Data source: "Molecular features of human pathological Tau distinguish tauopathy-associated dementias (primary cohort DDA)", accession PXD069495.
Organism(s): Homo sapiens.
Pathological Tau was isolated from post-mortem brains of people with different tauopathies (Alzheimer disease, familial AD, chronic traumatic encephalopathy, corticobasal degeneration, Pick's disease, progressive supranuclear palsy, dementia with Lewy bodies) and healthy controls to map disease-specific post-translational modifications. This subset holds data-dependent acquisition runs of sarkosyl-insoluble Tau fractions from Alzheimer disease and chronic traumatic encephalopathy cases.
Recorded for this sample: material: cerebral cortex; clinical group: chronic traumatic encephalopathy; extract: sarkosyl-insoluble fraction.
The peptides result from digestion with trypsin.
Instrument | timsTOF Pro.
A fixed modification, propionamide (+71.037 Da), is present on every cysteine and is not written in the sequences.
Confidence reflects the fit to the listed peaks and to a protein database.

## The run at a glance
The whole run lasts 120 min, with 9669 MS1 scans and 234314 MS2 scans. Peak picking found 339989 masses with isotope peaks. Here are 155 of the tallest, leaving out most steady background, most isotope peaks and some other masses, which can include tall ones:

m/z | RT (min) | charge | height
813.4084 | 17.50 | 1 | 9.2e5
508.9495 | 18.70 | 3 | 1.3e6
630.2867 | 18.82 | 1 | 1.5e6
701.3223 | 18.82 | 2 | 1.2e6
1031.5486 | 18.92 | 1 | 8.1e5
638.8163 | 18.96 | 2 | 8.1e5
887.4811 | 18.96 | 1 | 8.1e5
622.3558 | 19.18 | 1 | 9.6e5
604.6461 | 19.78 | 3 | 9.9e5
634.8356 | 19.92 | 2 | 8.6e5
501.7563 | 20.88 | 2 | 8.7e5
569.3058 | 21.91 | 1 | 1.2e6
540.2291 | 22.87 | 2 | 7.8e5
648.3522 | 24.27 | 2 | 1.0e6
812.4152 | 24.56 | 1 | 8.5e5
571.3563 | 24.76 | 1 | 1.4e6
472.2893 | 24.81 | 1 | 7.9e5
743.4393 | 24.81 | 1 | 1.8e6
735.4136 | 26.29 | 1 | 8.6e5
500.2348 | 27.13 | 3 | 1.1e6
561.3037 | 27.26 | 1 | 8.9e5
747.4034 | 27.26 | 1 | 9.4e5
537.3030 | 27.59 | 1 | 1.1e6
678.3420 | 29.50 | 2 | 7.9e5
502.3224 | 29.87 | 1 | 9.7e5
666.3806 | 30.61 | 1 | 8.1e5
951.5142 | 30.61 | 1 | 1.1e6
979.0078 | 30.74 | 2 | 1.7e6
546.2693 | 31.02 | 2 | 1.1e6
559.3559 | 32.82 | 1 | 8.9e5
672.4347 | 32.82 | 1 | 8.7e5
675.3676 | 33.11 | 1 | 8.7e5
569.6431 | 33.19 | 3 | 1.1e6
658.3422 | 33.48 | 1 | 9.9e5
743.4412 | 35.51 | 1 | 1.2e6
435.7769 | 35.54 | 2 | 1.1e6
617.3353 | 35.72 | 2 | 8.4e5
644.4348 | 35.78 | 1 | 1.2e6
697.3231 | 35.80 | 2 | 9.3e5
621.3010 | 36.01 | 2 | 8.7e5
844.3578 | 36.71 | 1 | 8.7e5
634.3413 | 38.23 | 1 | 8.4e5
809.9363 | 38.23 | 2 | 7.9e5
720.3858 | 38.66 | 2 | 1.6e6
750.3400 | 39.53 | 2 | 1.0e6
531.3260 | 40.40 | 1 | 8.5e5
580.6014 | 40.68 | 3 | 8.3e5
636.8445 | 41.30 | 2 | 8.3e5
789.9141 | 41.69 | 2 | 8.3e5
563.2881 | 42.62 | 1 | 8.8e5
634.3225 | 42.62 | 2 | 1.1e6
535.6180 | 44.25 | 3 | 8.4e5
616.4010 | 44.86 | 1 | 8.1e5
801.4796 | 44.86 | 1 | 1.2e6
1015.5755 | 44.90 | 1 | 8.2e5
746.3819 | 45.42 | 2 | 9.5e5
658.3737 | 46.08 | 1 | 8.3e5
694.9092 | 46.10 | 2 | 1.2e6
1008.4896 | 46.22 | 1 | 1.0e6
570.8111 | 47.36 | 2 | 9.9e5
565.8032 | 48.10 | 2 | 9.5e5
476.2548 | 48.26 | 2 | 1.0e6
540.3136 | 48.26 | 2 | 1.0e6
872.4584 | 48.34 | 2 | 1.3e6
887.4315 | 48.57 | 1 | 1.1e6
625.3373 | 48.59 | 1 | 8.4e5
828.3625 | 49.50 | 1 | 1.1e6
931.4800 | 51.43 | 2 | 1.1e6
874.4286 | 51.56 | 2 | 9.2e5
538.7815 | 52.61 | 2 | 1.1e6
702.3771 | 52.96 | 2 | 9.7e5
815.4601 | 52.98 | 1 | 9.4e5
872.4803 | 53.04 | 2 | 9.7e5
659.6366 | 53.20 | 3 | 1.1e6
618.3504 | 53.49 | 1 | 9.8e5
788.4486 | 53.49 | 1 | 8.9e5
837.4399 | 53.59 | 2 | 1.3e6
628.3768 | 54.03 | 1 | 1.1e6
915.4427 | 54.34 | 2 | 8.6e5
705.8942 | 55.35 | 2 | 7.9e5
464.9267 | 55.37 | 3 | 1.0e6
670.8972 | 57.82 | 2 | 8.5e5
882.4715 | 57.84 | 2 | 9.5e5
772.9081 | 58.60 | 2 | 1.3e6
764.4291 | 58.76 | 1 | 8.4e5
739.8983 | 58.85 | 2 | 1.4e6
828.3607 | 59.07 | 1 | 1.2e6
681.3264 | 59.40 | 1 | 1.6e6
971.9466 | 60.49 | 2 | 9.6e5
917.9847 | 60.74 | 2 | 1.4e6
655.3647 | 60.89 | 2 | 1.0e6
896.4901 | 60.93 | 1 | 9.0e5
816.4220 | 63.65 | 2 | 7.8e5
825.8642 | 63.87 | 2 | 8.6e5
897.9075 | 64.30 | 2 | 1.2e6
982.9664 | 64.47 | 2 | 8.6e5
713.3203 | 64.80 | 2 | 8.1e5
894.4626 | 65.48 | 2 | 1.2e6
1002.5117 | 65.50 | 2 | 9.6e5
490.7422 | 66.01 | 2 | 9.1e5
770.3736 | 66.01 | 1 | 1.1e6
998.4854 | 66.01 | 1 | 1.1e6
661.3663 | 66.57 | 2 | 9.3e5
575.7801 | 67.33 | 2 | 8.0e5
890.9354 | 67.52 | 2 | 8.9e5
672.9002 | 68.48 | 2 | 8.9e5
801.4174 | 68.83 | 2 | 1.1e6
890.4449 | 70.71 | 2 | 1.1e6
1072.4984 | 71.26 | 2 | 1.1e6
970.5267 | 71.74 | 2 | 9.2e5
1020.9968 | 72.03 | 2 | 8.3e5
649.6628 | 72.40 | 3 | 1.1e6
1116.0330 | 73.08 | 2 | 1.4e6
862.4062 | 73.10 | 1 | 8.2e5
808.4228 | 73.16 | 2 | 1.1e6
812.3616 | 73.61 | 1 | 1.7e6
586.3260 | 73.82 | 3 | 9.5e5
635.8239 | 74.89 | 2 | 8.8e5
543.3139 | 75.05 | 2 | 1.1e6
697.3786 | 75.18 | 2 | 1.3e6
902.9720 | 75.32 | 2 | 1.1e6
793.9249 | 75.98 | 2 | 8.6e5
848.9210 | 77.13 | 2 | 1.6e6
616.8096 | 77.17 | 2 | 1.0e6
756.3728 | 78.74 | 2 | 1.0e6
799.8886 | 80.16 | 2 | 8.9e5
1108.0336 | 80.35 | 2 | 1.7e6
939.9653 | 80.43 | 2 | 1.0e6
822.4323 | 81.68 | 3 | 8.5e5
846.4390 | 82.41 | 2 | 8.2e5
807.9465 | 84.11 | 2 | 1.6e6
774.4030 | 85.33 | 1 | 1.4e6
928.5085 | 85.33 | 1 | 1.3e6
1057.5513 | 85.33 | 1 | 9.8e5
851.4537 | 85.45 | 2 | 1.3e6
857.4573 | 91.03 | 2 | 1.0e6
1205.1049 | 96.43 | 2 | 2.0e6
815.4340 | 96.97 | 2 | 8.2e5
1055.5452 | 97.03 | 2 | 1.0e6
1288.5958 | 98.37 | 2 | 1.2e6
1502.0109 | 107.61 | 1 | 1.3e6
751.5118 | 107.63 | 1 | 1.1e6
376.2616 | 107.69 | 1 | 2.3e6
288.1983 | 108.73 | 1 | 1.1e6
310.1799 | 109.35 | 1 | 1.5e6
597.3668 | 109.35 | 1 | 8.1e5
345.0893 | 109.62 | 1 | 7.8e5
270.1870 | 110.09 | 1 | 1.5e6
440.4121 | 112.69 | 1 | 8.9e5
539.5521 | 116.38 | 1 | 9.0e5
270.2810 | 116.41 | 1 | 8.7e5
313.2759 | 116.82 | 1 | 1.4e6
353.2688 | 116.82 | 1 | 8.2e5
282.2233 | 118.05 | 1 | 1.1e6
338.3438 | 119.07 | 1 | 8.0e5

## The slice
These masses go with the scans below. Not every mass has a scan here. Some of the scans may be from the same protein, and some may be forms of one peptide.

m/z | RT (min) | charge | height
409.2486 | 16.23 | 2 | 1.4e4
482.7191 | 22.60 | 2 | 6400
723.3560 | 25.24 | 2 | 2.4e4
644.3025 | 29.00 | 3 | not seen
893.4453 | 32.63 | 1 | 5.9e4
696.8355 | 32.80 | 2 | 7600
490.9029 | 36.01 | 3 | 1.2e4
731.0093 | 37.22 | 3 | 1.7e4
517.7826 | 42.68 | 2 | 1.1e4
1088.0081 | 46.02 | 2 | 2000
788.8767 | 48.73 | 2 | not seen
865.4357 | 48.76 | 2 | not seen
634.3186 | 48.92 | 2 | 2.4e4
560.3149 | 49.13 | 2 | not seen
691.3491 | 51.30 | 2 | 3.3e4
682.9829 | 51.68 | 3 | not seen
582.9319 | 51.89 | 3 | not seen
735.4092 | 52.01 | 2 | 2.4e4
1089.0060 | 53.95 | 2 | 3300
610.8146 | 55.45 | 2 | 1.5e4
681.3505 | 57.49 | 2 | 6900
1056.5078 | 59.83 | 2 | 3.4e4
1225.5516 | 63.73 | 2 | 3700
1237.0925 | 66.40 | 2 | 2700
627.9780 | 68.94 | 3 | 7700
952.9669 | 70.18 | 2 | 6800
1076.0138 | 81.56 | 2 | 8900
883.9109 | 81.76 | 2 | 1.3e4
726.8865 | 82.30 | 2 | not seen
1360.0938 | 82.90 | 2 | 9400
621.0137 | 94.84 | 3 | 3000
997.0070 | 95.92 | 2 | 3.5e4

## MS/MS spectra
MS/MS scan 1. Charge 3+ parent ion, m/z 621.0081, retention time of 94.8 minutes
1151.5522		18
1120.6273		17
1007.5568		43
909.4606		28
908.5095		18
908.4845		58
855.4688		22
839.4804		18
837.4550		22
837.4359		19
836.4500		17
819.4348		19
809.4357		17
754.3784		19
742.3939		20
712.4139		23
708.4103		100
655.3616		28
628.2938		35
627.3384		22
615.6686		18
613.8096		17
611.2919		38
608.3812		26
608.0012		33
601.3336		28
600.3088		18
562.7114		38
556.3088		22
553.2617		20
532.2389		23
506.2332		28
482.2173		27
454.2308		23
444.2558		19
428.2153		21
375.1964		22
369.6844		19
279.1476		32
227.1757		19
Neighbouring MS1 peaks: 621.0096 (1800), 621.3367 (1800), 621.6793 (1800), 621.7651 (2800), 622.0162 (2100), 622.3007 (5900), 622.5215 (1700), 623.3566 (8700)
Fragment matches: 428.2153 [internal ADQL]; 628.2938 [b6]; 708.4103 [y6]; 819.4348 [y7-H2O]; 836.4500 [b8-H2O]; 837.4359 [b8-NH3]; 837.4550 [y7]; 908.4845 [y8]; 1007.5568 [y9]; 1120.6273 [y10]
What it could be:
#1 EAADQLLIVAEGSYLIR: fairly high
Source protein: N-chimaerin (CHN1, P15882)

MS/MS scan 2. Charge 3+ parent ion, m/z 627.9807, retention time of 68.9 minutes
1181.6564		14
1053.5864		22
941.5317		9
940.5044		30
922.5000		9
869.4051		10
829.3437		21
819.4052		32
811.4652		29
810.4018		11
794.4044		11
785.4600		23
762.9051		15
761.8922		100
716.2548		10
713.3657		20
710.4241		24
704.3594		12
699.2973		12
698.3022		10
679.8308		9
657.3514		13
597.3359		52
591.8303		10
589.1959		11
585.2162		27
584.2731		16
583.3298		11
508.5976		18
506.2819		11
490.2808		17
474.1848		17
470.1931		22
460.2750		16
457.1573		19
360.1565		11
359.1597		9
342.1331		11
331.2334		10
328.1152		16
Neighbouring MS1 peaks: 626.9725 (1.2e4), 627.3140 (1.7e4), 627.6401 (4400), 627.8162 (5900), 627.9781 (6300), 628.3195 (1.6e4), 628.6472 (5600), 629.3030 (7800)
Fragment matches: 328.1152 [internal DPD]; 331.2334 [y3]; 360.1565 [b3]; 457.1573 [internal DPDE]; 460.2750 [y4]; 597.3359 [y5]; 704.3594 [y12-H2O^2]; 710.4241 [y6]; 713.3657 [y12^2]; 761.8922 [y13^2]; 810.4018 [y14-H2O^2]; 811.4652 [y7]; 819.4052 [y14^2]; 829.3437 [b7]; 922.5000 [y8-H2O]; 940.5044 [y8]; 1053.5864 [y9]; 1181.6564 [y10]
What it could be:
#1 IMDPDEQLETLHEALK: high
Source protein: N-chimaerin (CHN1, P15882)

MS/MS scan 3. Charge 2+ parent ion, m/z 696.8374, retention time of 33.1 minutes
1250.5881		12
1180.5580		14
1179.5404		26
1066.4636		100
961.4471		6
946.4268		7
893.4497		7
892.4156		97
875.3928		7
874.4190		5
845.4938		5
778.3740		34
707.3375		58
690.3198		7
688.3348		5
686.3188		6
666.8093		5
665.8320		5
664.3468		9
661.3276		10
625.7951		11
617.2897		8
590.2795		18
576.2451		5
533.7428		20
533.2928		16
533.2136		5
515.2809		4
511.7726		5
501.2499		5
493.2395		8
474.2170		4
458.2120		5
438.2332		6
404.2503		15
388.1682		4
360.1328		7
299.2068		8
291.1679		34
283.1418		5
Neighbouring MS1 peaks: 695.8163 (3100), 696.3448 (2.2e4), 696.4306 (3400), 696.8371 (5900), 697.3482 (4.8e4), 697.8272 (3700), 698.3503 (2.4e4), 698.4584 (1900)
Fragment matches: 291.1679 [y3]; 360.1328 [internal CNA]; 404.2503 [y4]; 501.2499 [b5]; 515.2809 [y5-H2O]; 533.2928 [y5]; 533.7428 [y9^2]; 590.2795 [y10^2]; 617.2897 [y11-NH3^2]; 625.7951 [y11^2]; 686.3188 [b7]; 690.3198 [y6-NH3]; 707.3375 [y6]; 778.3740 [y7]; 874.4190 [y8-H2O]; 875.3928 [y8-NH3]; 892.4156 [y8]; 1066.4636 [y9]; 1179.5404 [y10]; 1250.5881 [y11]
What it could be:
#1 AAALCNACELSGK: high
Source protein: Trafficking protein particle complex subunit 11 (TRAPPC11, Q7Z392)

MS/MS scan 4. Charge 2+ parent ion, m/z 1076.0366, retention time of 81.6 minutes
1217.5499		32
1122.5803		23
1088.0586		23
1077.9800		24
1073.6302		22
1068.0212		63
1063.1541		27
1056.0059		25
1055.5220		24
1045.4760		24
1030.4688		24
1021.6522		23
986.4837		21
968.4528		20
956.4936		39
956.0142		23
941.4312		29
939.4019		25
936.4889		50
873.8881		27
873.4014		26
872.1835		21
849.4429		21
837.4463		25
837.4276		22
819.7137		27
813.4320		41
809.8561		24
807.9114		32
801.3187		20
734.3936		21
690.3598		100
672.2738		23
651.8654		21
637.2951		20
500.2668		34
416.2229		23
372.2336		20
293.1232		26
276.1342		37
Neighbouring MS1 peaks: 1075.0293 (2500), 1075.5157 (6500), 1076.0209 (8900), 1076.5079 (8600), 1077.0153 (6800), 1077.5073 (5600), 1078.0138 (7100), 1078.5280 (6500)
Fragment matches: 672.2738 [b6-NH3]; 690.3598 [y6]; 801.3187 [b7-NH3]; 837.4276 [y7]; 936.4889 [y8]; 1045.4760 [b9]
What it could be:
#1 ENLM[Oxidation]NAENLGIVFGPTLM[Oxidation]R: low
Source protein: N-chimaerin (CHN1, P15882), if the peptide is right

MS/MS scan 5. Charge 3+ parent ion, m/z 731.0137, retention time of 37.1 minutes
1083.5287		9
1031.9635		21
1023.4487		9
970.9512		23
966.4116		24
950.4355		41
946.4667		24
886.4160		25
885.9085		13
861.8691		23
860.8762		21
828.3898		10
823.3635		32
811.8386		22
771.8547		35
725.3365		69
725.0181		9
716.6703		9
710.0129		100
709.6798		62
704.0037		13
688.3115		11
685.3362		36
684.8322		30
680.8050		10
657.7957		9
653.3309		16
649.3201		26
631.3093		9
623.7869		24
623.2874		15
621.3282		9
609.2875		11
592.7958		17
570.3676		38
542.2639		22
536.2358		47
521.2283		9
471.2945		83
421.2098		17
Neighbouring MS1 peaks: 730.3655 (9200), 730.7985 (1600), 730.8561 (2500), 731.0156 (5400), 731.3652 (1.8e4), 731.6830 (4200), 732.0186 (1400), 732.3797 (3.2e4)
Fragment matches: 421.2098 [b3]; 471.2945 [y4]; 521.2283 [internal YEDI]; 536.2358 [b4]; 542.2639 [y9^2]; 570.3676 [y5]; 592.7958 [y10^2]; 621.3282 [a5]; 623.2874 [b10^2]; 631.3093 [b5-H2O]; 649.3201 [b5]; 684.8322 [y12^2]; 685.3362 [y12^2 M+1]; 688.3115 [y17^3]; 709.6798 [prec-CH4SO^3]; 710.0129 [prec-CH4SO^3 M+1]; 725.0181 [prec-H2O^3]; 725.3365 [prec-NH3^3]; 771.8547 [y13^2]; 823.3635 [b6]; 828.3898 [y14^2]; 860.8762 [b14^2]; 885.9085 [y15^2]; 886.4160 [y15^2 M+1]; 946.4667 [y8]; 950.4355 [y16^2]; 966.4116 [b16^2]; 1023.4487 [y17-NH3^2]; 1031.9635 [y17^2]; 1083.5287 [y9]
What it could be:
#1 KYEDICPSTHNM[Oxidation]DVPNIK: high
Source protein: Eukaryotic translation initiation factor 5A-1 (EIF5A, P63241) (or a close relative)

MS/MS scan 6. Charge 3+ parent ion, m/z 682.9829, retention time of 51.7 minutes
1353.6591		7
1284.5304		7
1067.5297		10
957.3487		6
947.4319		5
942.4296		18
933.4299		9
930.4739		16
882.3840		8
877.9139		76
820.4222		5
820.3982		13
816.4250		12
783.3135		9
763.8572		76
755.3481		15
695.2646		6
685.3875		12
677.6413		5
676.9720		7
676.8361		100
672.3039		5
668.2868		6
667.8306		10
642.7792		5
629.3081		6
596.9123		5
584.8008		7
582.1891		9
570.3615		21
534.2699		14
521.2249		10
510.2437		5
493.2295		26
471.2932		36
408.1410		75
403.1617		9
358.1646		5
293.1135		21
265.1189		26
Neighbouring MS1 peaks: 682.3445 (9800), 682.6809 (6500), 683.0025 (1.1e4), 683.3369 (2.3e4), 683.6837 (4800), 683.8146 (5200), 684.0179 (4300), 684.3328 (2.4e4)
Fragment matches: 265.1189 [a2]; 293.1135 [b2]; 403.1617 [internal DIC]; 408.1410 [b3]; 471.2932 [y4]; 493.2295 [a4]; 521.2249 [b4]; 534.2699 [y9^2]; 570.3615 [y5]; 667.8306 [y12-H2O^2]; 668.2868 [internal PSTHNM]; 676.8361 [y12^2]; 676.9720 [prec-H2O^3]; 685.3875 [y6]; 695.2646 [b5]; 755.3481 [y13-NH3^2]; 763.8572 [y13^2]; 816.4250 [y7]; 820.3982 [y14^2]; 877.9139 [y15^2]; 930.4739 [y8]; 933.4299 [y16-H2O^2]; 942.4296 [y16^2]; 1067.5297 [y9]
What it could be:
#1 YEDICPSTHNMDVPNIK: high
Source protein: Eukaryotic translation initiation factor 5A-1 (EIF5A, P63241) (or a close relative)

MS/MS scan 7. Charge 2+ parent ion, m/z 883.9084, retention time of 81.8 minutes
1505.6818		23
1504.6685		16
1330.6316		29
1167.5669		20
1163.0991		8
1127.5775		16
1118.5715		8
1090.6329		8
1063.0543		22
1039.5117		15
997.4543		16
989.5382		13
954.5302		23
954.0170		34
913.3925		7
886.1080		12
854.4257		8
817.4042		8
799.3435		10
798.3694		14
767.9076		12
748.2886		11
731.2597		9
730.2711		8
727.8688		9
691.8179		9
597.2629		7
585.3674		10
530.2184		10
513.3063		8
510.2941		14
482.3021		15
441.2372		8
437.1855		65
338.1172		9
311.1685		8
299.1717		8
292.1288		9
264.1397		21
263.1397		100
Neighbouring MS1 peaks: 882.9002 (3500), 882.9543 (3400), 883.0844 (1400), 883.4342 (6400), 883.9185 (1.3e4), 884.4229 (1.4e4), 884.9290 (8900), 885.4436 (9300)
Fragment matches: 263.1397 [y2]; 292.1288 [internal QY]; 338.1172 [internal YC]; 437.1855 [y3]; 441.2372 [internal PELT]; 482.3021 [a5]; 510.2941 [b5]; 799.3435 [y6]; 854.4257 [b8]; 913.3925 [y7]; 1039.5117 [b10]; 1167.5669 [b11]; 1330.6316 [b12]; 1504.6685 [b13]; 1505.6818 [b13 M+1]
What it could be:
#1 GLPELTNENAQYCPF: high
Source protein: Glycogen debranching enzyme (AGL, P35573)

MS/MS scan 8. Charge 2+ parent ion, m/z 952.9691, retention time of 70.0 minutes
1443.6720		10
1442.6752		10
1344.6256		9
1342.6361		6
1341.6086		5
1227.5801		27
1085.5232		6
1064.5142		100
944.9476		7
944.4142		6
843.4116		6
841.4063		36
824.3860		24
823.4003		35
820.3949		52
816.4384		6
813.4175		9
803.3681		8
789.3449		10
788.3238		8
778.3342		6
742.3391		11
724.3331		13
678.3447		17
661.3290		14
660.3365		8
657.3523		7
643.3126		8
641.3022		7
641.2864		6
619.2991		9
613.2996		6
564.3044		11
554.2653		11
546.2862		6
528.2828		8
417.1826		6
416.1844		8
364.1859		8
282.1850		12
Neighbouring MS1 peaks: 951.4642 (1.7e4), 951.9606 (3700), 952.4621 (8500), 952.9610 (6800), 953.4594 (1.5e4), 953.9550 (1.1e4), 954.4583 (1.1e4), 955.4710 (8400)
Fragment matches: 282.1850 [b3-H2O]; 364.1859 [internal TVY]; 546.2862 [b5-H2O]; 564.3044 [b5]; 660.3365 [b6-H2O]; 678.3447 [b6]; 803.3681 [y13^2]; 813.4175 [a7]; 820.3949 [y7]; 823.4003 [b7-H2O]; 824.3860 [b7-NH3]; 841.4063 [b7]; 1064.5142 [y9]; 1085.5232 [b9]; 1227.5801 [y10]; 1341.6086 [y11]; 1442.6752 [y12]; 1443.6720 [y12 M+1]
What it could be:
#1 VTVYTNYPFPGETFNR: fairly high
Source protein: Glycogen debranching enzyme (AGL, P35573)

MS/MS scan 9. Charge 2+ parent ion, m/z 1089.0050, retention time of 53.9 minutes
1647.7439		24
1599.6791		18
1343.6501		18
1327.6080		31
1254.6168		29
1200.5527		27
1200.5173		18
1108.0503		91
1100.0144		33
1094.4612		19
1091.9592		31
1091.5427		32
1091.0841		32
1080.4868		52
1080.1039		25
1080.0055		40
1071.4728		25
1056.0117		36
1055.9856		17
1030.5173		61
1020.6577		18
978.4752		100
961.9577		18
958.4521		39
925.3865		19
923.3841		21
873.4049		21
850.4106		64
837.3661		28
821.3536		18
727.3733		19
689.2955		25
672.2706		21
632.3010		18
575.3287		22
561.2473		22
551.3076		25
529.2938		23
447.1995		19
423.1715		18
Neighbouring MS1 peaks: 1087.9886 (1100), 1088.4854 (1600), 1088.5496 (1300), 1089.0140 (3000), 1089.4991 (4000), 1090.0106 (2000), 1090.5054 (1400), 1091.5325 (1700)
Fragment matches: 447.1995 [b5]; 561.2473 [b6]; 672.2706 [b7-NH3]; 689.2955 [b7]; 850.4106 [y8]; 923.3841 [b9]; 958.4521 [y17^2]; 978.4752 [y9]; 1080.0055 [prec-H2O^2]; 1080.4868 [prec-NH3^2]; 1091.5427 [y10]; 1254.6168 [y11]; 1327.6080 [b12]
What it could be:
#1 FGGQGNQFSYIQSGCQSGIK: fairly high
Source protein: Filaggrin-2 (FLG2, Q5D862), a common contaminant

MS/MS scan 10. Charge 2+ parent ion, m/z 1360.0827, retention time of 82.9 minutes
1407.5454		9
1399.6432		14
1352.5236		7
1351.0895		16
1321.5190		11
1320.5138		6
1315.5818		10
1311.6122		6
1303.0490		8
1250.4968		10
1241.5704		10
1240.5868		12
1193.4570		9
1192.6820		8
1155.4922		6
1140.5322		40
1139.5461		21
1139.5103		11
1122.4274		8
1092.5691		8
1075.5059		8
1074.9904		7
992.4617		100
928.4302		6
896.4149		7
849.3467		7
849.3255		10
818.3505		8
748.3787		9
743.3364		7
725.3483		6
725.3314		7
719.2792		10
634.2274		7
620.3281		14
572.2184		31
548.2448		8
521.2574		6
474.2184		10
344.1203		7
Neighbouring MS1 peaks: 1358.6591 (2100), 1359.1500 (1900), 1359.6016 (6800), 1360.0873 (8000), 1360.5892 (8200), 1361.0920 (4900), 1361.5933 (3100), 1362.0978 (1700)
Fragment matches: 620.3281 [y5]; 748.3787 [y6]; 849.3255 [b7]; 992.4617 [y8]; 1122.4274 [b10]; 1139.5461 [y9]; 1193.4570 [b11]; 1240.5868 [y10]; 1250.4968 [b12]; 1303.0490 [y24^2]; 1311.6122 [y11]; 1321.5190 [b13]; 1351.0895 [prec-H2O^2]
What it could be:
#1 [Carbamyl]-ADDLDFETGDAGASATFPM[Oxidation]QCSALR: low
#2 [Carbamyl]-ADDLDFETGDAGASATFP[Oxidation]MQCSALR: very low
Too few site-determining ions to place the modification firmly.
Source protein: Eukaryotic translation initiation factor 5A-1 (EIF5A, P63241) (or a close relative), if the peptide is right

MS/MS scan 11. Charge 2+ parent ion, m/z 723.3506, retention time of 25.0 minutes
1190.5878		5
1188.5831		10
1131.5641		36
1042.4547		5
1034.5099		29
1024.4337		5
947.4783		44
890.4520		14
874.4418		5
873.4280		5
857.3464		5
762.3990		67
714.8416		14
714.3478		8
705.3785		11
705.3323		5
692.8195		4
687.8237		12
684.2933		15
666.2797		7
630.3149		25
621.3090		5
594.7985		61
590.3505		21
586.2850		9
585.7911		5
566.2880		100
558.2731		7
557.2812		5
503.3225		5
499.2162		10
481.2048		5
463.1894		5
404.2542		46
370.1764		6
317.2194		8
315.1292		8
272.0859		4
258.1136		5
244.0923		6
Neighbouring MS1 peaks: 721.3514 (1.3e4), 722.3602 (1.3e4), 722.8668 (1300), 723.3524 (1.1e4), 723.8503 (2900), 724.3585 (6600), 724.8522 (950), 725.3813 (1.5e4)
Fragment matches: 244.0923 [internal DAG]; 258.1136 [b3]; 315.1292 [b4]; 317.2194 [y3]; 404.2542 [y4]; 481.2048 [b6-H2O]; 499.2162 [b6]; 503.3225 [y5]; 557.2812 [y12-H2O^2]; 566.2880 [y12^2]; 585.7911 [y13-H2O^2]; 586.2850 [y13-NH3^2]; 590.3505 [y6]; 594.7985 [y13^2]; 621.3090 [y14-H2O^2]; 630.3149 [y14^2]; 666.2797 [b8-H2O]; 684.2933 [b8]; 687.8237 [y15^2]; 705.3785 [y7]; 714.3478 [prec-H2O^2]; 714.8416 [prec-NH3^2]; 762.3990 [y8]; 873.4280 [y9-NH3]; 890.4520 [y9]; 947.4783 [y10]; 1024.4337 [b12-H2O]; 1034.5099 [y11]; 1042.4547 [b12]; 1131.5641 [y12]; 1188.5831 [y13]
What it could be:
#1 ADAGPSGQGDSVSIGK: high
Source protein: G protein-regulated inducer of neurite outgrowth 1 (GPRIN1, Q7Z2K8)

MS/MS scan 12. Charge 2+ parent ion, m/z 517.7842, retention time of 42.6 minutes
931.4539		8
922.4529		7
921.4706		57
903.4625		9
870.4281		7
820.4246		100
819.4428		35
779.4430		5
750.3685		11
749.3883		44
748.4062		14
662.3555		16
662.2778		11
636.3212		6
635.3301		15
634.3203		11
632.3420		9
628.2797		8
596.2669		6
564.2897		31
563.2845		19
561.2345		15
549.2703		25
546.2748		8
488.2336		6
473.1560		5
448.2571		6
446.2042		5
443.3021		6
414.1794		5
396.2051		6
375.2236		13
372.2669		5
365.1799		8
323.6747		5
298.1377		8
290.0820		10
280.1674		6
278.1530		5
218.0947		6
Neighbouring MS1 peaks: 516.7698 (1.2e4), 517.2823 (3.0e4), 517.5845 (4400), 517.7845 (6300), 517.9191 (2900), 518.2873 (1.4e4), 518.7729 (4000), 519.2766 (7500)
Fragment matches: 290.0820 [internal CD]; 375.2236 [y3]; 446.2042 [internal ASLC]; 549.2703 [y4]; 662.3555 [y5]; 749.3883 [y6]; 820.4246 [y7]; 903.4625 [y8-H2O]; 921.4706 [y8]
What it could be:
#1 ITASLCDLK: high
Source protein: Hydroxymethylglutaryl-CoA synthase, cytoplasmic (HMGCS1, Q01581)

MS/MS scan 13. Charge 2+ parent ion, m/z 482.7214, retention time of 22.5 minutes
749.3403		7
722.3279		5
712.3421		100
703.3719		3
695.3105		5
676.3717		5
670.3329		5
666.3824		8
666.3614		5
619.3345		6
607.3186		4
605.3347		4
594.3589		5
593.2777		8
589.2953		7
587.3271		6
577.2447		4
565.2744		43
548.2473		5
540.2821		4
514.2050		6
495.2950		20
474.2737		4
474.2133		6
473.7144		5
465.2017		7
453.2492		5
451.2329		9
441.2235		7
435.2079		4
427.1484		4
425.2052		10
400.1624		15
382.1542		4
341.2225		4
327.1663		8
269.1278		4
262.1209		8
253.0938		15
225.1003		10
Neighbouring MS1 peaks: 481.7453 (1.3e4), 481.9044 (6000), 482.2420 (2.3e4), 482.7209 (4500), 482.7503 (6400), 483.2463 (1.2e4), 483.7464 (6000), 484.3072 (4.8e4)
Fragment matches: 225.1003 [a2]; 253.0938 [b2]; 262.1209 [internal FN]; 382.1542 [b3-H2O]; 400.1624 [b3]; 425.2052 [y6^2]; 451.2329 [y3]; 473.7144 [prec-H2O^2]; 514.2050 [b4]; 548.2473 [y4-NH3]; 565.2744 [y4]; 695.3105 [y5-NH3]; 712.3421 [y5]
What it could be:
#1 DHFNFER: fairly high
Source protein: Dipeptidyl peptidase 2 (DPP7, Q9UHL4)

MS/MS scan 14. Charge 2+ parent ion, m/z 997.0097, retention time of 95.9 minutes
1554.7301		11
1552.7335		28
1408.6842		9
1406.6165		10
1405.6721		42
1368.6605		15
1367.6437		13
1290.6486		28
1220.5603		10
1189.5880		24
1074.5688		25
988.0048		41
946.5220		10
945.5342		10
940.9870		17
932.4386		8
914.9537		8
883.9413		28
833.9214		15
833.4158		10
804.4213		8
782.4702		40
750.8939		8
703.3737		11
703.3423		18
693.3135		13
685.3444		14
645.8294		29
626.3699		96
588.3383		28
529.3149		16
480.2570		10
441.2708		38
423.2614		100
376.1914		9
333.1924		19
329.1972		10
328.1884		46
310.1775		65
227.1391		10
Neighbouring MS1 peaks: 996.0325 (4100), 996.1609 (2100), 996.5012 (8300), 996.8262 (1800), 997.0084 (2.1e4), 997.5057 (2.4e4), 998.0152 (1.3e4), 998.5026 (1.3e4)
Fragment matches: 227.1391 [b2]; 310.1775 [b3-H2O]; 328.1884 [b3]; 333.1924 [y2]; 423.2614 [b4-H2O]; 441.2708 [b4]; 480.2570 [internal PPVW]; 529.3149 [y4]; 588.3383 [b5]; 626.3699 [y5]; 645.8294 [y10^2]; 703.3423 [y11^2]; 703.3737 [b6]; 782.4702 [y6]; 804.4213 [b7]; 833.4158 [y13^2]; 833.9214 [y13^2 M+1]; 883.9413 [y14^2]; 914.9537 [b15-H2O^2]; 945.5342 [y7]; 988.0048 [prec-H2O^2]; 1074.5688 [y8]; 1189.5880 [y9]; 1290.6486 [y10]; 1367.6437 [b11]; 1405.6721 [y11]; 1552.7335 [y12]
What it could be:
#1 [Acetyl]-ALTLFDTDEYRPPVWK: high
Source protein: N-chimaerin (CHN1, P15882)

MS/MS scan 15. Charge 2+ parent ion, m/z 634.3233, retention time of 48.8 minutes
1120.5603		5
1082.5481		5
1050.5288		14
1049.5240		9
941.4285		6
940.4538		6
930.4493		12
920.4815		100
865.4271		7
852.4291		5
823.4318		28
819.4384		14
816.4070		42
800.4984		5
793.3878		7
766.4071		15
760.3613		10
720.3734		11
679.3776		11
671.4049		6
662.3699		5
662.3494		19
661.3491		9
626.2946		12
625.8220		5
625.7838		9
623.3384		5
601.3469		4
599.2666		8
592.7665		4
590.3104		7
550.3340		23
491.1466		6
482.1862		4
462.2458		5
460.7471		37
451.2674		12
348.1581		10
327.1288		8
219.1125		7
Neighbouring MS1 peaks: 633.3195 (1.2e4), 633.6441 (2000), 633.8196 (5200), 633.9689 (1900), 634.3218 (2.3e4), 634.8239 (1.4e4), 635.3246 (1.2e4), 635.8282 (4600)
Fragment matches: 219.1125 [b2]; 348.1581 [b3]; 451.2674 [y3]; 460.7471 [y8^2]; 550.3340 [y4]; 662.3494 [y5-NH3]; 679.3776 [y5]; 766.4071 [y6]; 823.4318 [y7]; 920.4815 [y8]; 1049.5240 [y9]; 1120.5603 [y10]
What it could be:
#1 FAEPGSEVYLR: high
Source protein: Glycogen debranching enzyme (AGL, P35573)

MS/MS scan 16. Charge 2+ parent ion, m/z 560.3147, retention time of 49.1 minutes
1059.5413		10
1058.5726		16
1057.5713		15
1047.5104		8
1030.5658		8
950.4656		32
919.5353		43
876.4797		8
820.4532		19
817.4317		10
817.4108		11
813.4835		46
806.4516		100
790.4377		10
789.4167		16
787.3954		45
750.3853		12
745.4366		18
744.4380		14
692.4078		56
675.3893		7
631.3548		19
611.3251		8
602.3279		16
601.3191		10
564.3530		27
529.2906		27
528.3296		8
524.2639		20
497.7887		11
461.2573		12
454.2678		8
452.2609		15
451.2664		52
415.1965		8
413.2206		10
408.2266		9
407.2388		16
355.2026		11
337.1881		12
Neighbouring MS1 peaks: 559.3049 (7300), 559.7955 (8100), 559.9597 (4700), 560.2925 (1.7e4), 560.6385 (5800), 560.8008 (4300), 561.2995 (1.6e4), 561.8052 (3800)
Fragment matches: 451.2664 [y3]; 564.3530 [y4]; 692.4078 [y5]; 806.4516 [y6]; 919.5353 [y7]; 1030.5658 [y8-H2O]
What it could be:
#1 AELNQILYR: high
Source protein: Glycogen debranching enzyme (AGL, P35573)

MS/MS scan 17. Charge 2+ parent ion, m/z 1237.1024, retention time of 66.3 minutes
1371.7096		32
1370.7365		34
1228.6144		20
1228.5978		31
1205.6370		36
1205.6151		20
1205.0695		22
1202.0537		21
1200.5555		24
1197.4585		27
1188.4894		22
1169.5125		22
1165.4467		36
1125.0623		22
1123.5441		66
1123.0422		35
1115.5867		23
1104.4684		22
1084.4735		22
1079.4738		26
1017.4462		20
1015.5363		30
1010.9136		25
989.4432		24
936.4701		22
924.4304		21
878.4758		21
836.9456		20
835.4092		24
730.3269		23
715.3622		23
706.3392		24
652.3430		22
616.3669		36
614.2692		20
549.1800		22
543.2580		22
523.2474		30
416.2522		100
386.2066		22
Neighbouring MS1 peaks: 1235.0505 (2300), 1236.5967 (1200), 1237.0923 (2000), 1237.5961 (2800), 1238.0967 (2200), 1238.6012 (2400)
Fragment matches: 416.2522 [y4]; 543.2580 [internal PTCLG]; 616.3669 [y6]; 989.4432 [b9]; 1015.5363 [y10]; 1104.4684 [b10]; 1123.0422 [y22^2]; 1123.5441 [y22^2 M+1]; 1228.5978 [prec-NH3^2]
What it could be:
#1 LDPTCLGM[Oxidation]ADPASVGNVETVPATK: fairly high
Source protein: G protein-regulated inducer of neurite outgrowth 1 (GPRIN1, Q7Z2K8)

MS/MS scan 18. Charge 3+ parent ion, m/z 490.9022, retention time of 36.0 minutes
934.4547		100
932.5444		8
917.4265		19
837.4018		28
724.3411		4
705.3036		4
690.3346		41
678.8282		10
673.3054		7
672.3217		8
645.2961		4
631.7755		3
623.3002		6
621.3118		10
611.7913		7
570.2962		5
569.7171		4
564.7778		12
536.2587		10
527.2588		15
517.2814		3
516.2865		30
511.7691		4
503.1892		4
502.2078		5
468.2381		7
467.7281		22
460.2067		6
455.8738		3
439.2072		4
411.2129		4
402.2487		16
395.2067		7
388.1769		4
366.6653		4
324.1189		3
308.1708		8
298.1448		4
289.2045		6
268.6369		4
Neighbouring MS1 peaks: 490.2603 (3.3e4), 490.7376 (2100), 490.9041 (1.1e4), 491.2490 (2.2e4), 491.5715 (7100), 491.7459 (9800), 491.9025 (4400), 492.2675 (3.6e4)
Fragment matches: 308.1708 [internal LGH]; 402.2487 [y3]; 439.2072 [internal GHPF]; 467.7281 [y7^2]; 516.2865 [y4]; 536.2587 [y8^2]; 564.7778 [y9^2]; 621.3118 [y10^2]; 673.3054 [y5-NH3]; 678.8282 [y11^2]; 690.3346 [y5]; 837.4018 [y6]; 917.4265 [y7-NH3]; 934.4547 [y7]
What it could be:
#1 NDLGHPFCNNLR: high
Source protein: Glycogen debranching enzyme (AGL, P35573)

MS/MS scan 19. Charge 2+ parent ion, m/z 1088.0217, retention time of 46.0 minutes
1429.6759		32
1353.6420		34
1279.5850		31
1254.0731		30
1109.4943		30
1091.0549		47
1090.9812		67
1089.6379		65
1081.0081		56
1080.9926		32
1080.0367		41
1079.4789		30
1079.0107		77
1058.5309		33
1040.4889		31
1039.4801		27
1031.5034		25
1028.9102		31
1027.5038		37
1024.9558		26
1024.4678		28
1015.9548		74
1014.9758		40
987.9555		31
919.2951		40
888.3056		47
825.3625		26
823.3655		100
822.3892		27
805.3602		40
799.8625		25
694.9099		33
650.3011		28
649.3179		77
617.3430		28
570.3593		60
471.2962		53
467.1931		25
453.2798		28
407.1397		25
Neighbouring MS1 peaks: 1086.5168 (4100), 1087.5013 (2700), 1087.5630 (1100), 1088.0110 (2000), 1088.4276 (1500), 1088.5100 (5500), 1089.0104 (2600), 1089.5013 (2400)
Against scan 5, the neutral mass is about 15.99 Da lighter. The peaks in common include that scan's b5, b6, y4 and y5.
Fragment matches: 453.2798 [y4-H2O]; 471.2962 [y4]; 570.3593 [y5]; 649.3179 [b5]; 805.3602 [b6-H2O]; 823.3655 [b6]; 1014.9758 [b17^2]; 1079.0107 [prec-H2O^2]
What it could be:
#1 KYEDICPSTHNMDVPNIK: fairly high
Source protein: Eukaryotic translation initiation factor 5A-1 (EIF5A, P63241) (or a close relative)

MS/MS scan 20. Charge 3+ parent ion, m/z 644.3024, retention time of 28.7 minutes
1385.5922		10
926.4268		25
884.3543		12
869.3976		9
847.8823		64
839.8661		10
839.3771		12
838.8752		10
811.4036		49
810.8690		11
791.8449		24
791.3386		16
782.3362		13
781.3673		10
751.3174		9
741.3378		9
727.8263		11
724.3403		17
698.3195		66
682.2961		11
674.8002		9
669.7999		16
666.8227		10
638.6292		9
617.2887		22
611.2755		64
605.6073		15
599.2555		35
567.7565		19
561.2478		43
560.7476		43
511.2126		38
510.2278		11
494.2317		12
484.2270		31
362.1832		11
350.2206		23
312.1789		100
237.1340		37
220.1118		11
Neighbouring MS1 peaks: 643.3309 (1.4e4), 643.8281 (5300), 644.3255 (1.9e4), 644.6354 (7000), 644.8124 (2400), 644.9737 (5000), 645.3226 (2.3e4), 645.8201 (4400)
Fragment matches: none
What it could be: no peptide assigned

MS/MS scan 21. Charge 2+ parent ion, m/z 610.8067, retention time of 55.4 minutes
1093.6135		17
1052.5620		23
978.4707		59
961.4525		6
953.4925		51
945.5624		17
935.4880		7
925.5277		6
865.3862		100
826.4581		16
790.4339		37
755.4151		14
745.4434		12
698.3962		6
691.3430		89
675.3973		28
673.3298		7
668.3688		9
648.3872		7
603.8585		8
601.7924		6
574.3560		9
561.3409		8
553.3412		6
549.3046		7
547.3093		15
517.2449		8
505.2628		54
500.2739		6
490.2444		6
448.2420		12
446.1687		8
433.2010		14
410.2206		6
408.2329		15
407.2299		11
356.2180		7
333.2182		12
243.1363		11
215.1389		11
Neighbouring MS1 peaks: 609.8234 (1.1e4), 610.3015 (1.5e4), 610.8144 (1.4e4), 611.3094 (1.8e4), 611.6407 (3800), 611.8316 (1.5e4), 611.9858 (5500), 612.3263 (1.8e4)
Fragment matches: 215.1389 [a2]; 243.1363 [b2]; 333.2182 [y3]; 356.2180 [b3]; 433.2010 [y7^2]; 446.1687 [internal WGDS]; 448.2420 [y4]; 505.2628 [y5]; 601.7924 [prec-H2O^2]; 673.3298 [y6-H2O]; 691.3430 [y6]; 865.3862 [y7]; 961.4525 [y8-NH3]; 978.4707 [y8]
What it could be:
#1 ELICWGDSVK: high
Source protein: Glycogen debranching enzyme (AGL, P35573)

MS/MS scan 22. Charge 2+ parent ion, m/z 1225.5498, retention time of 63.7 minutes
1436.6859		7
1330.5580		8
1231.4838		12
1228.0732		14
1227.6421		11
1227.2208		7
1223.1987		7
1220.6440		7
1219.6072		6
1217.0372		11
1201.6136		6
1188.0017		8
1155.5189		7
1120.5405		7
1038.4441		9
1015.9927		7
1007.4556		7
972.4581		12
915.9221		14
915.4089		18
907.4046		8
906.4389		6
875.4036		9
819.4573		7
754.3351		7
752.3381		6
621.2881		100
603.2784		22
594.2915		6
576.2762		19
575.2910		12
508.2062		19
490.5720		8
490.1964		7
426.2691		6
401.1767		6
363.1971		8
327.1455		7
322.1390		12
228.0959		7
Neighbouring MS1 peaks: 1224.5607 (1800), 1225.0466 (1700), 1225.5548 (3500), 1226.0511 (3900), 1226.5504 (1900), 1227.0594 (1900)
Fragment matches: 322.1390 [b3]; 363.1971 [y3]; 490.1964 [b5-H2O]; 508.2062 [b5]; 603.2784 [b6-H2O]; 621.2881 [b6]; 752.3381 [y7]; 915.4089 [y17^2]; 1007.4556 [b10]; 1120.5405 [b11]; 1201.6136 [b12-H2O]; 1217.0372 [prec-NH3^2]; 1219.6072 [b12]; 1231.4838 [y11]; 1330.5580 [y12]
What it could be:
#1 SAYDALPSTTIVSM[Oxidation]ACCASGSTR: fairly high
Source protein: Glycogen debranching enzyme (AGL, P35573)

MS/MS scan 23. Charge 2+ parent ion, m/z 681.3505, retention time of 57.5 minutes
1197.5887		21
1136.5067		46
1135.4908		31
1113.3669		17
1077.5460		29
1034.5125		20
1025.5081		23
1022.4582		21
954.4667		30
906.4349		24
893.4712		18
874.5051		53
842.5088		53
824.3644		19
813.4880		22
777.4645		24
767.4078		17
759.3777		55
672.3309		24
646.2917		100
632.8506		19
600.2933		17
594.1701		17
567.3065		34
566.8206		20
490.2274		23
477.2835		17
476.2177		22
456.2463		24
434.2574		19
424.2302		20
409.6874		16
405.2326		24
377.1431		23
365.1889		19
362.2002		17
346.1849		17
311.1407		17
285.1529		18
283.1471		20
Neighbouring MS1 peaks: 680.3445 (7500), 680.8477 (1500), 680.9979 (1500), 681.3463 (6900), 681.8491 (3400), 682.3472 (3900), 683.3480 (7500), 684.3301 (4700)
Fragment matches: 377.1431 [internal NDF]; 456.2463 [b4]; 490.2274 [internal LNDF]; 646.2917 [y5]; 672.3309 [prec-H2O^2]; 759.3777 [y6]; 906.4349 [y7]
What it could be:
#1 LLNDFLNDQNR: medium
Source protein: Hydroxymethylglutaryl-CoA synthase, cytoplasmic (HMGCS1, Q01581), if the peptide is right

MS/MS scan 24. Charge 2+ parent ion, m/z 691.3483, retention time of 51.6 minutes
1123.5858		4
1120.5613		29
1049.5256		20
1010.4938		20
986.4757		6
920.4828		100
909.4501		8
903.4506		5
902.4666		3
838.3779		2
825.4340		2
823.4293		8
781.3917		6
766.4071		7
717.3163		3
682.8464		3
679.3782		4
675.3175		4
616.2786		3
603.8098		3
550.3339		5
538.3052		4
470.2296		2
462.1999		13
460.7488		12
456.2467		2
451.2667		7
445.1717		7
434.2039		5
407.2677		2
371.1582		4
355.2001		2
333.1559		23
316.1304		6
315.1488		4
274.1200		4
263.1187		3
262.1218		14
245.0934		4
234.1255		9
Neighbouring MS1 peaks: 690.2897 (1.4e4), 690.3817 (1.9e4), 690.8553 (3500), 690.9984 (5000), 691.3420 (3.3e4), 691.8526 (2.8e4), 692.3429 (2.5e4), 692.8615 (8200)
Compared with scan 15, this peptide measures about 114.05 Da heavier. Recurring here: scan 15's y4, y5, y6, y7, y8, y8^2, y9 and y10. Moved by the same mass: that scan's b2 to 333.1559 (b3 here), b3 to 462.1999 (b4 here).
Fragment matches: 234.1255 [a2]; 245.0934 [b2-NH3]; 262.1218 [b2]; 315.1488 [b3-H2O]; 316.1304 [b3-NH3]; 333.1559 [b3]; 371.1582 [internal EPGS]; 434.2039 [a4]; 445.1717 [b4-NH3]; 451.2667 [y3]; 460.7488 [y8^2]; 462.1999 [b4]; 550.3339 [y4]; 616.2786 [b6]; 679.3782 [y5]; 766.4071 [y6]; 823.4293 [y7]; 902.4666 [y8-H2O]; 903.4506 [y8-NH3]; 920.4828 [y8]; 1049.5256 [y9]; 1120.5613 [y10]
What it could be:
#1 NFAEPGSEVYLR: high
Source protein: Glycogen debranching enzyme (AGL, P35573)
Apparently also in the isolation window: TGTLTQNEMIFK (2+, m/z 691.86): 407.2677 [y3]; 538.3052 [y4]; 781.3917 [y6]; 909.4501 [y7]; 1010.4938 [y8]; 1123.5858 [y9]

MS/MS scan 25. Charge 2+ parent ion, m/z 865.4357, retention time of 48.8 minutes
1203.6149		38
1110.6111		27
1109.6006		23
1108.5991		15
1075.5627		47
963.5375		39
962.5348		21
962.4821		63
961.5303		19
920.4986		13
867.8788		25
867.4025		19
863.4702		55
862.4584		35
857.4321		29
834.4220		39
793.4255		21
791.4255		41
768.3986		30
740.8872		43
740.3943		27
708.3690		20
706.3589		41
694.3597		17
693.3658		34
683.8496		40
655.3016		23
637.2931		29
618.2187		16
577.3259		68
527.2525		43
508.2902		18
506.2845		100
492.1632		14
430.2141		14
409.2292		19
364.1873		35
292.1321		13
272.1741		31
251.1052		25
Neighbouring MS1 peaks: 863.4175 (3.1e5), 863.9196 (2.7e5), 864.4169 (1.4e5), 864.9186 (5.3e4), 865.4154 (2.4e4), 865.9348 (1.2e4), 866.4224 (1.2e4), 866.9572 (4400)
Fragment matches: 251.1052 [b2]; 272.1741 [y2]; 292.1321 [internal YQ]; 364.1873 [b3]; 409.2292 [y3]; 506.2845 [y4]; 527.2525 [b4]; 577.3259 [y5]; 637.2931 [b5-H2O]; 655.3016 [b5]; 683.8496 [y11^2]; 706.3589 [y6]; 740.3943 [y12^2]; 768.3986 [b6]; 834.4220 [y7]; 962.4821 [y8]; 1075.5627 [y9]; 1203.6149 [y10]
What it could be:
#1 SYLYQLQQEAPHPR: high
Source protein: N-chimaerin (CHN1, P15882)

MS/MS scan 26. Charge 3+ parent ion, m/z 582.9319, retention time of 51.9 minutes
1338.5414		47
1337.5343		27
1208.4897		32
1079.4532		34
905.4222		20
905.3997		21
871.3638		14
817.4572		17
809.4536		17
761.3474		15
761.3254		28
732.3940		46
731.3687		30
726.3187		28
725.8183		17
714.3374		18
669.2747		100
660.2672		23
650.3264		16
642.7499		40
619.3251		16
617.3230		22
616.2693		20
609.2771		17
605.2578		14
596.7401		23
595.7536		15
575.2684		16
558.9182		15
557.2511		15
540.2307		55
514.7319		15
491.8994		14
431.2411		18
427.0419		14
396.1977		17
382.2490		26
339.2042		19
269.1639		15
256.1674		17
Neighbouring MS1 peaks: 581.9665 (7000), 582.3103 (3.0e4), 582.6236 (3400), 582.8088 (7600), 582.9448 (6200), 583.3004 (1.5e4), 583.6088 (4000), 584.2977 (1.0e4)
Fragment matches: 256.1674 [internal AAI]; 431.2411 [y3]; 540.2307 [y7^2]; 595.7536 [y8-H2O^2]; 617.3230 [y4]; 650.3264 [b7-H2O]; 660.2672 [y9-H2O^2]; 669.2747 [y9^2]; 714.3374 [y5-NH3]; 725.8183 [y10^2]; 726.3187 [y10^2 M+1]; 731.3687 [y5]; 761.3254 [y11^2]; 905.3997 [y6]; 1079.4532 [y7]; 1208.4897 [y8]; 1337.5343 [y9]
What it could be:
#1 GPAAIEECCNWFHK: high
Source protein: Glycogen debranching enzyme (AGL, P35573)

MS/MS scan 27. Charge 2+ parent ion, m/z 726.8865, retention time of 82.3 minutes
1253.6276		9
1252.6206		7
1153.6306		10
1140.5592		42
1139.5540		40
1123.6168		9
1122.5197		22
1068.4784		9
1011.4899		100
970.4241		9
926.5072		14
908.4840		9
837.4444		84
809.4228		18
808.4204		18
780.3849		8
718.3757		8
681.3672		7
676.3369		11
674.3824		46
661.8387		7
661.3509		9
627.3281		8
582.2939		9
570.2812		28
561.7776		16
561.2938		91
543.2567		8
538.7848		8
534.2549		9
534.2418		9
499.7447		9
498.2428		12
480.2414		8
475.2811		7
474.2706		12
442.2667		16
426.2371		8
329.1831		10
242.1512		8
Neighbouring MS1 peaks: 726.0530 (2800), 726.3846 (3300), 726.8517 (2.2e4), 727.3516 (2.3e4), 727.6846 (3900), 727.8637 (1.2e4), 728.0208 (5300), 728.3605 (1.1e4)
Fragment matches: 242.1512 [internal IQ]; 329.1831 [y6-NH3^2]; 442.2667 [b4]; 474.2706 [y4]; 561.2938 [y5]; 570.2812 [y9^2]; 674.3824 [y6]; 718.3757 [prec-NH3^2]; 837.4444 [y7]; 1011.4899 [y8]; 1122.5197 [y9-NH3]; 1139.5540 [y9]; 1140.5592 [y9 M+1]; 1252.6206 [y10]; 1253.6276 [y10 M+1]
What it could be:
#1 LSIQCYLSALDR: high
Source protein: Hydroxymethylglutaryl-CoA synthase, cytoplasmic (HMGCS1, Q01581)

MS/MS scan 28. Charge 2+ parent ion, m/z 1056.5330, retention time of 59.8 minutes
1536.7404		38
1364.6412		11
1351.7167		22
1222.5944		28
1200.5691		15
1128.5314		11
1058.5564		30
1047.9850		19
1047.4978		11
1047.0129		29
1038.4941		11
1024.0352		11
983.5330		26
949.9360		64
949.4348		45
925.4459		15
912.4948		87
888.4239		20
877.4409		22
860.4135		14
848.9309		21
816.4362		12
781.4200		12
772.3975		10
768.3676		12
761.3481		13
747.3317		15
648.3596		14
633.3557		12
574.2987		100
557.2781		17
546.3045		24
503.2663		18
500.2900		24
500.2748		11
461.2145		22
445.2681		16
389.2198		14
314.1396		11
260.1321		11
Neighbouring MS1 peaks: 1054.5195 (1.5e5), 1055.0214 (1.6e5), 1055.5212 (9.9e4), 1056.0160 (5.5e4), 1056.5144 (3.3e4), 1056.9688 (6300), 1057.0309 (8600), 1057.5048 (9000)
Fragment matches: 500.2900 [y4]; 761.3481 [b8]; 848.9309 [y16^2]; 877.4409 [y17^2]; 912.4948 [y8]; 983.5330 [y9]; 1200.5691 [b13]; 1351.7167 [y13]
What it could be:
#1 SVATGPM[Oxidation]TPQ[Deamidated]AAAPPAFPEVR: low
Source protein: G protein-regulated inducer of neurite outgrowth 1 (GPRIN1, Q7Z2K8), if the peptide is right

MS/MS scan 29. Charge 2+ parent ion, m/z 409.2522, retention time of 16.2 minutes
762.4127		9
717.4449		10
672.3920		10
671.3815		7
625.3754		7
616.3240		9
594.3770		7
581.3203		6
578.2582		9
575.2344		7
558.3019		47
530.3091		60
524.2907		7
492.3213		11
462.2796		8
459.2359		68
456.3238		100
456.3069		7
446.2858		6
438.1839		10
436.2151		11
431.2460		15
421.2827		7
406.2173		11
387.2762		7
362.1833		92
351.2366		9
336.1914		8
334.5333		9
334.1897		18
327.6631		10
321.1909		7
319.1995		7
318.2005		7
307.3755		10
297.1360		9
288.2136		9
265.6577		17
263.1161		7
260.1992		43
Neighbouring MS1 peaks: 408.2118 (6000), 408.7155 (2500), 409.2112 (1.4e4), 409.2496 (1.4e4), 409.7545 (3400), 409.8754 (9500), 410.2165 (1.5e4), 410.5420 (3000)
Fragment matches: none
What it could be: not identified

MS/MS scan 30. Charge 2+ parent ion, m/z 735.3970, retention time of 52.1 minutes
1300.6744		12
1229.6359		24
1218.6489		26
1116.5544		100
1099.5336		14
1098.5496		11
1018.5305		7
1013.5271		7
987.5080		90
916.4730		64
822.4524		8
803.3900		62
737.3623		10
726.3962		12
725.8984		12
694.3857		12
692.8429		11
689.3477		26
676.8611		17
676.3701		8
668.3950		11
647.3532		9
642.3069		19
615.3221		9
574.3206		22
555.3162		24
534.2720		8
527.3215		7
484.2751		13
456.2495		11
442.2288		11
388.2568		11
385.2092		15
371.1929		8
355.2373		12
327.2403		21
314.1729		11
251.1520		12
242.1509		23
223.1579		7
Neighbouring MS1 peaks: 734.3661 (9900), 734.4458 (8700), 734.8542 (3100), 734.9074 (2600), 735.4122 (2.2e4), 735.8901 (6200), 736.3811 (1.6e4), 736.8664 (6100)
Fragment matches: 223.1579 [a2]; 251.1520 [b2]; 534.2720 [y5]; 647.3532 [y6]; 676.3701 [b7-H2O]; 694.3857 [b7]; 725.8984 [prec-H2O^2]; 726.3962 [prec-NH3^2]; 822.4524 [b8]; 1018.5305 [y10]; 1218.6489 [y12]
What it could be:
#1 HLSLGSVQLCGVGK picked at isotope +1: medium
Source protein: Glycogen debranching enzyme (AGL, P35573), if the peptide is right

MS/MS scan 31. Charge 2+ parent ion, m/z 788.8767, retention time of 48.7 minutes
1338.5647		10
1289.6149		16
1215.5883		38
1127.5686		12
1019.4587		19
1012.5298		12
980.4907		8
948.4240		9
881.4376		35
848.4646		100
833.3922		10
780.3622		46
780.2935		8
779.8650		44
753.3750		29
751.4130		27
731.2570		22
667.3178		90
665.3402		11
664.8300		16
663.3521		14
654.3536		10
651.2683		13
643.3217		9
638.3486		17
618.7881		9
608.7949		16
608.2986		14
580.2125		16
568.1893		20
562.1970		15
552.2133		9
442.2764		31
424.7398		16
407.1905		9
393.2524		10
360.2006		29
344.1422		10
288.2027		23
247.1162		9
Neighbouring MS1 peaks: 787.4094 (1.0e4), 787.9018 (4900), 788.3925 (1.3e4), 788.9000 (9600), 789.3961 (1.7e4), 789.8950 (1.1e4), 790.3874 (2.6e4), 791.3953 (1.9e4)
Fragment matches: 393.2524 [y3]; 580.2125 [b5-NH3]; 638.3486 [y6]; 753.3750 [y7]; 779.8650 [prec-H2O^2]; 780.3622 [prec-NH3^2]; 881.4376 [y8]; 980.4907 [y9]; 1127.5686 [y10]
What it could be:
#1 QM[Oxidation]SSFVQN[Deamidated]GSTFVK: fairly high
Source protein: Glycogen debranching enzyme (AGL, P35573)

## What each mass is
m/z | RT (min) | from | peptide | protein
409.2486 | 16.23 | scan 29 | unassigned | -
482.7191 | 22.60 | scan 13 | DHFNFER | DPP7
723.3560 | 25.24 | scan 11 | ADAGPSGQGDSVSIGK | GPRIN1
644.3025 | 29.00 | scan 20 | unassigned | -
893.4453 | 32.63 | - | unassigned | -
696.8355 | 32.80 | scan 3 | AAALCNACELSGK | TRAPPC11
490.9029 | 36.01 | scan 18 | NDLGHPFCNNLR | AGL
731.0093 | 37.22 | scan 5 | KYEDICPSTHNM[Oxidation]DVPNIK | EIF5A (or a close relative)
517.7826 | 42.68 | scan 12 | ITASLCDLK | HMGCS1
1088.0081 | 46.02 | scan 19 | KYEDICPSTHNMDVPNIK | EIF5A (or a close relative)
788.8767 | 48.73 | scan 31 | QM[Oxidation]SSFVQN[Deamidated]GSTFVK | AGL
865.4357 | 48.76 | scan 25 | SYLYQLQQEAPHPR | CHN1
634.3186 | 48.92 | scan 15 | FAEPGSEVYLR | AGL
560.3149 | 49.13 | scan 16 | AELNQILYR | AGL
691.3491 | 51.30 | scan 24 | NFAEPGSEVYLR | AGL
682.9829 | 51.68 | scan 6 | YEDICPSTHNMDVPNIK | EIF5A (or a close relative)
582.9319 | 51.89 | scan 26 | GPAAIEECCNWFHK | AGL
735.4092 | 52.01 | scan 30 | HLSLGSVQLCGVGK picked at isotope +1 (uncertain) | AGL, if the peptide is right
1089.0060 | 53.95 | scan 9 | FGGQGNQFSYIQSGCQSGIK | FLG2, a contaminant
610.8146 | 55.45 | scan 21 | ELICWGDSVK | AGL
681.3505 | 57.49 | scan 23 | LLNDFLNDQNR (uncertain) | HMGCS1, if the peptide is right
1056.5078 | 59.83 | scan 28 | SVATGPM[Oxidation]TPQ[Deamidated]AAAPPAFPEVR (uncertain) | GPRIN1, if the peptide is right
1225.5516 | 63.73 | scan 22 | SAYDALPSTTIVSM[Oxidation]ACCASGSTR | AGL
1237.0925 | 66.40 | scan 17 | LDPTCLGM[Oxidation]ADPASVGNVETVPATK | GPRIN1
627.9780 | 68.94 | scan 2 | IMDPDEQLETLHEALK | CHN1
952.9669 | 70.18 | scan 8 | VTVYTNYPFPGETFNR | AGL
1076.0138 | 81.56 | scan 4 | ENLM[Oxidation]NAENLGIVFGPTLM[Oxidation]R (uncertain) | CHN1, if the peptide is right
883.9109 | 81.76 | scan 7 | GLPELTNENAQYCPF | AGL
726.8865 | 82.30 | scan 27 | LSIQCYLSALDR | HMGCS1
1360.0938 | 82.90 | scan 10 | [Carbamyl]-ADDLDFETGDAGASATFPM[Oxidation]QCSALR (uncertain) | EIF5A (or a close relative), if the peptide is right
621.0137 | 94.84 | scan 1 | EAADQLLIVAEGSYLIR | CHN1
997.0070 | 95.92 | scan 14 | [Acetyl]-ALTLFDTDEYRPPVWK | CHN1

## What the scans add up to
- Scans 1, 2, 14 and 25: 4 peptides of N-chimaerin (CHN1, P15882). These scans cover residues 2-31, 57-73 and 369-384 of its 459 residues. Scan 4 may belong here too.
- Scans 5, 6 and 19: 2 peptides of Eukaryotic translation initiation factor 5A-1 (EIF5A, P63241). These scans cover residues 68-85 of its 154 residues. Each could also come from a close relative. Scan 10 may belong here too.
- Scans 7, 8, 15, 16, 18, 21, 22, 24, 26 and 31: 10 peptides of Glycogen debranching enzyme (AGL, P35573). These scans cover residues 44-59, 363-376, 470-481, 483-492, 636-658, 902-910, 950-961, 1025-1038 and 1499-1513 of its 1532 residues. Scan 30 may belong here too.
- Scans 11 and 17: 2 peptides of G protein-regulated inducer of neurite outgrowth 1 (GPRIN1, Q7Z2K8). These scans cover residues 345-368 and 559-574 of its 1008 residues. Scan 28 may belong here too.
- Scans 12 and 27: 2 peptides of Hydroxymethylglutaryl-CoA synthase, cytoplasmic (HMGCS1, Q01581). These scans cover residues 220-231 and 401-409 of its 520 residues. Scan 23 may belong here too.